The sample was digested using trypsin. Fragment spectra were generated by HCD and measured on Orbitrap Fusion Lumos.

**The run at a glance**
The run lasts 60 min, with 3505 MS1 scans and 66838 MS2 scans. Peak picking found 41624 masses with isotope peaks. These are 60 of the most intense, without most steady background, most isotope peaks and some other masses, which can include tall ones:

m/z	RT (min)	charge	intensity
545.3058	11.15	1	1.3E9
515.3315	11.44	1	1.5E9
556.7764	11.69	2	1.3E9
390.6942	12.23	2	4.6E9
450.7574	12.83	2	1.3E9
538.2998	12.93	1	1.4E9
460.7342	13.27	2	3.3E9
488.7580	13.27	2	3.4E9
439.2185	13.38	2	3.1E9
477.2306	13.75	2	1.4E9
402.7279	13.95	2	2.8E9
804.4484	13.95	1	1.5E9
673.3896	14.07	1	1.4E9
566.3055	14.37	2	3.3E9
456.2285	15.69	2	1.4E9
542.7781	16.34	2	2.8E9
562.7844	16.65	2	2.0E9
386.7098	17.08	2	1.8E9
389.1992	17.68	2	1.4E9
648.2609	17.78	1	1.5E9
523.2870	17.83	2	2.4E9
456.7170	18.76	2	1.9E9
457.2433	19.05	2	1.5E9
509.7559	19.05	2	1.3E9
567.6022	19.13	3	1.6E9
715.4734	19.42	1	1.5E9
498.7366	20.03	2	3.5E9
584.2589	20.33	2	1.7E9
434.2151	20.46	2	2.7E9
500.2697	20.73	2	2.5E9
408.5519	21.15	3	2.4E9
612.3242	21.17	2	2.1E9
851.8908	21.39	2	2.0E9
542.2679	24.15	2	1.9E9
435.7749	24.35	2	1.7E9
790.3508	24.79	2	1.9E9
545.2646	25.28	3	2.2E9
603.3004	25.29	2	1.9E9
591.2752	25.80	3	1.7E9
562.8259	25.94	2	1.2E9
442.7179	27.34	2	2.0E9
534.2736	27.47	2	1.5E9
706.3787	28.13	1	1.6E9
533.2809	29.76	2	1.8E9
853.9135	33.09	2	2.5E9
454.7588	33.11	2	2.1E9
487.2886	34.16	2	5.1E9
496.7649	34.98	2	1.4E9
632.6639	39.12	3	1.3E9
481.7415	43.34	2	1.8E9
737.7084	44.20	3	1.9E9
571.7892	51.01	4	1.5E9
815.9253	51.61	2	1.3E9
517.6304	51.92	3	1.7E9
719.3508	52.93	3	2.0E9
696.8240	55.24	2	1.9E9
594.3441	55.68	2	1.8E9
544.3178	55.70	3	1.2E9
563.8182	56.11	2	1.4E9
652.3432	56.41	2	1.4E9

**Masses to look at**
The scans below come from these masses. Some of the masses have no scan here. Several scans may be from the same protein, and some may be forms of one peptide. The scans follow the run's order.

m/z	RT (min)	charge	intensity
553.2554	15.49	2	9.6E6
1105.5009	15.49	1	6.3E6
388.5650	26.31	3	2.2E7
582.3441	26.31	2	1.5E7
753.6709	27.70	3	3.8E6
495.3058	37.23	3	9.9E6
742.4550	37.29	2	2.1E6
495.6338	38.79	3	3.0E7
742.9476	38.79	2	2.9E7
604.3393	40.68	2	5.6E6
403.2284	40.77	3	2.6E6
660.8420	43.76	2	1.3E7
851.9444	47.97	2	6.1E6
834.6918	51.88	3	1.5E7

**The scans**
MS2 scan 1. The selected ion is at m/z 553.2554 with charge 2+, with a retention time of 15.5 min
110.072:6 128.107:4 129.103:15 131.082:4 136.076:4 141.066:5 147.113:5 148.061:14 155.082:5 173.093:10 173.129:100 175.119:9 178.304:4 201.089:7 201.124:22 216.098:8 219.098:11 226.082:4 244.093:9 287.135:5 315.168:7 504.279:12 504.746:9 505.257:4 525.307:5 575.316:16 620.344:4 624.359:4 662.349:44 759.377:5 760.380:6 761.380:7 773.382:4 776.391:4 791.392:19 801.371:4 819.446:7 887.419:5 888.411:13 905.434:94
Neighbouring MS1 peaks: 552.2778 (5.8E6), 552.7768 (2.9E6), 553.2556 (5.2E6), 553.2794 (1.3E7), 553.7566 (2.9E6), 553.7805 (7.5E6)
Ion assignments:
148.061,y(1)
219.098,y(2)
905.434,y(9)
201.089,b(2)
887.419,b(9)
801.371,y(8)-NH3
888.411,y(9)-NH3
173.093,a(2)
Rank 1: AESQAEVATAE
Match confidence: probable, 90%

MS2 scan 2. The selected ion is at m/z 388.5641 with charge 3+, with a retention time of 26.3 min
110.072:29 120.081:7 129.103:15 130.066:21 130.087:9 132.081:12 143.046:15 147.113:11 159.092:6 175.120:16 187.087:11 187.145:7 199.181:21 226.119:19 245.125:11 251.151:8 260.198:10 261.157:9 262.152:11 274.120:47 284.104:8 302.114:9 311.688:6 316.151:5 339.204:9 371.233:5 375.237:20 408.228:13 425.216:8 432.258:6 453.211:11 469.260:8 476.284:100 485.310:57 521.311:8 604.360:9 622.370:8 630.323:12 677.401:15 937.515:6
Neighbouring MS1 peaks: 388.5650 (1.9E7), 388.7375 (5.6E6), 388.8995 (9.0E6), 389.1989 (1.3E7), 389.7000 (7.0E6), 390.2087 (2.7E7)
Ion assignments:
147.113,y(1)
260.198,y(2)
485.310,y(4)
622.370,y(5)
311.688,y(5)^2
937.515,y(8)
469.260,y(8)^2
129.103,y(1)-H2O
130.087,y(1)-NH3
371.233,y(3)-NH3
199.181,a(2)
316.151,int(LSD)
339.204,int(PQL)
453.211,int(SDLH)
110.072,imm. H
Rank 1: LLSDLHPQLK
Match confidence: confident, 99%
Probably mixed in: VGVIFGGK (2+), giving y(3) 261.157, y(4) 408.228, y(5) 521.311, y(7) 677.401

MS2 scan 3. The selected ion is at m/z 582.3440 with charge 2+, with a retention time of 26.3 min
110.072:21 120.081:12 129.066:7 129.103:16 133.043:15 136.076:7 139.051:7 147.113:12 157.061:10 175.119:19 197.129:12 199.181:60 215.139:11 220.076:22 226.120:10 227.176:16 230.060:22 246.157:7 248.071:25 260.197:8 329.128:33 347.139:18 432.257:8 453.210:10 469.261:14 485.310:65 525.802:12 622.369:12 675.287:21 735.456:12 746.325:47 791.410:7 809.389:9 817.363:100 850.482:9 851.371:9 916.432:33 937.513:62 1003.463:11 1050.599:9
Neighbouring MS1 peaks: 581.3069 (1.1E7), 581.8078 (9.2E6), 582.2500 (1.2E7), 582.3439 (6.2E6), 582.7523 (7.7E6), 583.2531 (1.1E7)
Same neutral mass as scan 2, in a different charge state and at about the same time. The peaks in common include scan 2's y(1), y(2), y(4), y(5), y(8) and y(8)^2.
Ion assignments:
147.113,y(1)
260.197,y(2)
485.310,y(4)
622.369,y(5)
735.456,y(6)
850.482,y(7)
937.513,y(8)
469.261,y(8)^2
1050.599,y(9)
525.802,y(9)^2
227.176,b(2)
129.103,y(1)-H2O
199.181,a(2)
453.210,int(SDLH)
110.072,imm. H
Rank 1: LLSDLHPQLK
Match confidence: confident, 99%

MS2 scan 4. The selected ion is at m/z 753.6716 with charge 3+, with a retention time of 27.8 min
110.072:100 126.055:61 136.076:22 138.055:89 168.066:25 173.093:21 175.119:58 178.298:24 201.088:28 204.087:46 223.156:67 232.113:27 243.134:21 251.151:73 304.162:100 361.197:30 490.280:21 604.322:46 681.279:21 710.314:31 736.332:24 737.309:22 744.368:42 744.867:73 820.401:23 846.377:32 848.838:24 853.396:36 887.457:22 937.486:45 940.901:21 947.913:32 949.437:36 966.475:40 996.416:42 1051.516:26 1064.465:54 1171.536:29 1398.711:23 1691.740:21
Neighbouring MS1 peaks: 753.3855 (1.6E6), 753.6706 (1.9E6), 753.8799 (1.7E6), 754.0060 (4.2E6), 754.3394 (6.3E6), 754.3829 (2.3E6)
Ion assignments:
175.119,y(1)
490.280,y(4)
604.322,y(5)
820.401,y(7)
949.437,y(8)
1064.465,y(9)
681.279,y(11)^2
848.838,y(14)^2
940.901,y(16)^2
251.151,b(2)
996.416,y(17)-NH3^2
361.197,b(3)-H2O
223.156,a(2)
110.072,imm. H
136.076,imm. Y
Rank 1: HLQALGYDC(+57.02)HDETDNPAFR
Match confidence: confident, 99%

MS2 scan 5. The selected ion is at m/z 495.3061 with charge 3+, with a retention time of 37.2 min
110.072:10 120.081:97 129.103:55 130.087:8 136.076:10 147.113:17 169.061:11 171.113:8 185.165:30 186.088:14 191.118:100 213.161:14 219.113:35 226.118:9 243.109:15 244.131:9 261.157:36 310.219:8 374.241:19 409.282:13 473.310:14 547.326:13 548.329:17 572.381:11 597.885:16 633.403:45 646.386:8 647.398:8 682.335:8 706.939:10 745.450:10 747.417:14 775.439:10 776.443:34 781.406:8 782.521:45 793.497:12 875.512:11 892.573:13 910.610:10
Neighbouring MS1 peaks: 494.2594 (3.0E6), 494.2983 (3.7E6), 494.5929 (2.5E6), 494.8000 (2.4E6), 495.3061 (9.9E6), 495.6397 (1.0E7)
Ion assignments:
147.113,y(1)
261.157,y(2)
374.241,y(3)
473.310,y(4)
572.381,y(5)
782.521,y(7)
910.610,y(8)
597.885,y(11)^2
633.403,y(12)^2
706.939,y(13)^2
219.113,b(2)
129.103,y(1)-H2O
130.087,y(1)-NH3
244.131,y(2)-NH3
547.326,b(11)-NH3^2
191.118,a(2)
171.113,int(GL)
185.165,int(IV-CO)
186.088,int(AN)
213.161,int(IV)
243.109,int(ANG)
409.282,int(PIVV)
120.081,imm. F
Rank 1: AFANGLKPIVVINK
Match confidence: confident, 99%

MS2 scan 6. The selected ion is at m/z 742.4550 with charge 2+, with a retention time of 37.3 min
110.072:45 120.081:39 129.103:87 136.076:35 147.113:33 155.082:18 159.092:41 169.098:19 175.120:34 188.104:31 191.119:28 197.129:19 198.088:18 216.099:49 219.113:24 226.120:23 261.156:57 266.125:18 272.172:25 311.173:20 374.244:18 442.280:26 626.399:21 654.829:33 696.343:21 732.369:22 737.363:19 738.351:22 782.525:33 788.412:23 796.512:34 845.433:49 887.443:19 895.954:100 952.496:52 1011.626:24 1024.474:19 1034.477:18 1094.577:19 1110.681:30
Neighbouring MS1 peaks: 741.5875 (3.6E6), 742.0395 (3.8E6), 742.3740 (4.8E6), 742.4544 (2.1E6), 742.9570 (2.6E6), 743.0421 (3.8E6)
Same neutral mass as scan 5, in a different charge state and at about the same time. Recurring here: scan 5's b(2), y(1), y(2), y(3) and y(7).
Ion assignments:
147.113,y(1)
261.156,y(2)
374.244,y(3)
782.525,y(7)
219.113,b(2)
1110.681,b(11)
129.103,y(1)-H2O
191.119,a(2)
120.081,imm. F
Rank 1: AFANGLKPIVVINK
Match confidence: probable, 90%

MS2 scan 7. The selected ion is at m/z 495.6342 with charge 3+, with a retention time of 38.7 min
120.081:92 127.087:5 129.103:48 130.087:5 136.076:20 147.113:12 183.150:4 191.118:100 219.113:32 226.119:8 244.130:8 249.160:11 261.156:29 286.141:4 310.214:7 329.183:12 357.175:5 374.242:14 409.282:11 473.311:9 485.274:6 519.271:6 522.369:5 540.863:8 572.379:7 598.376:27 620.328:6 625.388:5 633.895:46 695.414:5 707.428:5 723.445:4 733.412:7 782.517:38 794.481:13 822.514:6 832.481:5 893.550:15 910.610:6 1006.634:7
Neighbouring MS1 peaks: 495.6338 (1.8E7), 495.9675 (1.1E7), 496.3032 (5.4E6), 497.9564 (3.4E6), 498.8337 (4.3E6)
Relative to scan 5, the neutral mass is about 0.98 Da heavier. Shared peaks include that scan's b(2), y(1), y(2), y(3), y(4), y(5), y(7) and y(8). Moved by the same mass, divided by the ion's charge: that scan's y(11)^2 to 598.376, y(12)^2 to 633.895, y(13)^2 to 707.428.
Ion assignments:
147.113,y(1)
261.156,y(2)
374.242,y(3)
473.311,y(4)
572.379,y(5)
782.517,y(7)
910.610,y(8)
540.863,y(10)^2
598.376,y(11)^2
633.895,y(12)^2
707.428,y(13)^2
219.113,b(2)
129.103,y(1)-H2O
130.087,y(1)-NH3
244.130,y(2)-NH3
625.388,y(12)-NH3^2
191.118,a(2)
286.141,int(N(+0.98)GL)
310.214,int(PIV)
357.175,int(AN(+0.98)GL)
409.282,int(PIVV)
522.369,int(PIVVI)
120.081,imm. F
Rank 1: AFAN(+0.98)GLKPIVVINK
Match confidence: confident, 99%

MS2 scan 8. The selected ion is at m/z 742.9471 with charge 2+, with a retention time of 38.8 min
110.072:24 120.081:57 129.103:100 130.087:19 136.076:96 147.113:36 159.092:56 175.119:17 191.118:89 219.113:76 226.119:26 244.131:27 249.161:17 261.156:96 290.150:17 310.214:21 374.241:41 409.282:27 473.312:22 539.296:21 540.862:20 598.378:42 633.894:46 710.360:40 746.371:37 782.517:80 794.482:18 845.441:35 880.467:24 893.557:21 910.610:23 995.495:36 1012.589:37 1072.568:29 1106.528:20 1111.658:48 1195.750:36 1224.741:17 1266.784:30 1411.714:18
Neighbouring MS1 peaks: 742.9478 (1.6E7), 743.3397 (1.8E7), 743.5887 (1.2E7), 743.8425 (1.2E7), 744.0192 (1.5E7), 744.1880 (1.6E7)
The same neutral mass as scan 7, at another charge and at about the same time. Recurring here: that scan's y(2), y(3), y(4), y(7), y(8), y(10)^2, y(11)^2 and y(12)^2.
Ion assignments:
147.113,y(1)
261.156,y(2)
374.241,y(3)
473.312,y(4)
782.517,y(7)
910.610,y(8)
540.862,y(10)^2
1195.750,y(11)
598.378,y(11)^2
1266.784,y(12)
633.894,y(12)^2
219.113,b(2)
290.150,b(3)
1012.589,b(10)
1111.658,b(11)
1224.741,b(12)
129.103,y(1)-H2O
130.087,y(1)-NH3
244.131,y(2)-NH3
191.118,a(2)
310.214,int(PIV)
409.282,int(PIVV)
120.081,imm. F
Rank 1: AFAN(+0.98)GLKPIVVINK
Match confidence: confident, 99%

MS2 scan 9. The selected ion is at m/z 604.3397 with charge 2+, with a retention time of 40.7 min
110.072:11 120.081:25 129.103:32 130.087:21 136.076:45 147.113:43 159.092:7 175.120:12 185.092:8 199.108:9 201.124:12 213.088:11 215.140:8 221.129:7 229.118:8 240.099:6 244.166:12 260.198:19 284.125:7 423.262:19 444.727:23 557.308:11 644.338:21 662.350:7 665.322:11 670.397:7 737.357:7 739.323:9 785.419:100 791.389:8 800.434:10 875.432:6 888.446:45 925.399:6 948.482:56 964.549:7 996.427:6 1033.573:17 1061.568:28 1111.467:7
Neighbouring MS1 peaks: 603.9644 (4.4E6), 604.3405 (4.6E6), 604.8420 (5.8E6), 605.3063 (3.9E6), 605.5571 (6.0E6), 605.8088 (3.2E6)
Ion assignments:
147.113,y(1)
260.198,y(2)
423.262,y(3)
557.308,b(5)
670.397,b(6)
785.419,b(7)
948.482,b(8)
1061.568,b(9)
129.103,y(1)-H2O
130.087,y(1)-NH3
1033.573,a(9)
201.124,int(LD-CO)
229.118,int(LD)
136.076,imm. Y
Rank 1: SREALLDYLK
Match confidence: confident, 99%

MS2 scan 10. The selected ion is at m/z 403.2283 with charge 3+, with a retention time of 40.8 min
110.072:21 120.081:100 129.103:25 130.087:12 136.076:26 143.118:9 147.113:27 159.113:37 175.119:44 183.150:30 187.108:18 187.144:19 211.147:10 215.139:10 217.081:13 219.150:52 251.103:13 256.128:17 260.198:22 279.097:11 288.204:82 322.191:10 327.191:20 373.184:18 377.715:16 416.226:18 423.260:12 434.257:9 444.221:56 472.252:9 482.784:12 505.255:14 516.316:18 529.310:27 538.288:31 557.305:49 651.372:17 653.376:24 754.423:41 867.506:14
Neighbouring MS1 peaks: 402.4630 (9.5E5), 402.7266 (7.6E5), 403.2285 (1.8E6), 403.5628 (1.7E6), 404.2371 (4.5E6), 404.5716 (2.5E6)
The same neutral mass as scan 9, at another charge and at about the same time. Recurring here: that scan's b(5), y(1), y(2) and y(3).
Ion assignments:
147.113,y(1)
260.198,y(2)
423.260,y(3)
538.288,y(4)
651.372,y(5)
373.184,b(3)
444.221,b(4)
557.305,b(5)
129.103,y(1)-H2O
130.087,y(1)-NH3
416.226,a(4)
529.310,a(5)
136.076,imm. Y
Rank 1: SREALLDYLK
Match confidence: confident, 99%

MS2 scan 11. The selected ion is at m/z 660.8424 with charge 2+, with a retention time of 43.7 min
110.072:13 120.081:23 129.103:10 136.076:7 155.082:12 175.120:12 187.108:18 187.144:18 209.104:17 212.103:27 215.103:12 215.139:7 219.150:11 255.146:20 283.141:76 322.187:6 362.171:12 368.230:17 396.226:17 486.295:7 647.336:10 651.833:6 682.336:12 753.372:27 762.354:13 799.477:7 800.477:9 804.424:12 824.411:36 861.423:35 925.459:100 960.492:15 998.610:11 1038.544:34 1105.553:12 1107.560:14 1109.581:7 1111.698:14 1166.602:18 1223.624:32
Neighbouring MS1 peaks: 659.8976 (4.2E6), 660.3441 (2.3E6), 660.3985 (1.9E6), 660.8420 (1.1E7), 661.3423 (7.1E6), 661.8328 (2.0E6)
Ion assignments:
175.120,y(1)
682.336,y(5)
753.372,y(6)
824.411,y(7)
925.459,y(8)
1038.544,y(9)
1109.581,y(10)
1166.602,y(11)
1223.624,y(12)
155.082,b(2)
212.103,b(3)
283.141,b(4)
396.226,b(5)
255.146,a(4)
368.230,a(5)
651.833,p-H2O^2
187.144,int(IT-CO)
215.139,int(IT)
120.081,imm. F
Rank 1: PGGAITAAC(+57.02)FLSR
Match confidence: confident, 99%

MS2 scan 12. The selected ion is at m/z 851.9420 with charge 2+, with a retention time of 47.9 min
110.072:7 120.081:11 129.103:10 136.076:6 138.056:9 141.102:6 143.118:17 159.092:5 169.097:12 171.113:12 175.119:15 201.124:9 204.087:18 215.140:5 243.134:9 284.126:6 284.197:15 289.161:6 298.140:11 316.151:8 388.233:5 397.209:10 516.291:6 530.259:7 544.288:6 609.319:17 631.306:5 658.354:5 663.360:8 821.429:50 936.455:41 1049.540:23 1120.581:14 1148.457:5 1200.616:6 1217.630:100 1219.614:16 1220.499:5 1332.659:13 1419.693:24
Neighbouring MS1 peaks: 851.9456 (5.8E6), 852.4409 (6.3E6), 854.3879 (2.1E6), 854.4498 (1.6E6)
Ion assignments:
175.119,y(1)
289.161,y(2)
388.233,y(3)
516.291,y(4)
663.360,y(5)
821.429,y(7)
936.455,y(8)
1049.540,y(9)
1120.581,y(10)
1217.630,y(11)
609.319,y(11)^2
1332.659,y(12)
1419.693,y(13)
171.113,b(2)
284.197,b(3)
1200.616,y(11)-NH3
143.118,a(2)
141.102,int(PA-CO)
169.097,int(PA)
201.124,int(IS)
284.126,int(DPA)
298.140,int(ISD-H2O)
316.151,int(ISD)
397.209,int(DPAL)
120.081,imm. F
Rank 1: GLISDPALDGTFQVNR
Match confidence: confident, 99%

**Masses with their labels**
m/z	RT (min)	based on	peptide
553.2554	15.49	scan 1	AESQAEVATAE
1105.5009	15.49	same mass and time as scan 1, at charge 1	AESQAEVATAE
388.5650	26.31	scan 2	LLSDLHPQLK
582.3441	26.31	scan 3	LLSDLHPQLK
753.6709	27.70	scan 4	HLQALGYDC(+57.02)HDETDNPAFR
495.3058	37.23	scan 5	AFANGLKPIVVINK
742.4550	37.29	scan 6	AFANGLKPIVVINK
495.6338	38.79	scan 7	AFAN(+0.98)GLKPIVVINK
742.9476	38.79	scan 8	AFAN(+0.98)GLKPIVVINK
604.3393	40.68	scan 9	SREALLDYLK
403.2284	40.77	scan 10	SREALLDYLK
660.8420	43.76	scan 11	PGGAITAAC(+57.02)FLSR
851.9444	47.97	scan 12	GLISDPALDGTFQVNR
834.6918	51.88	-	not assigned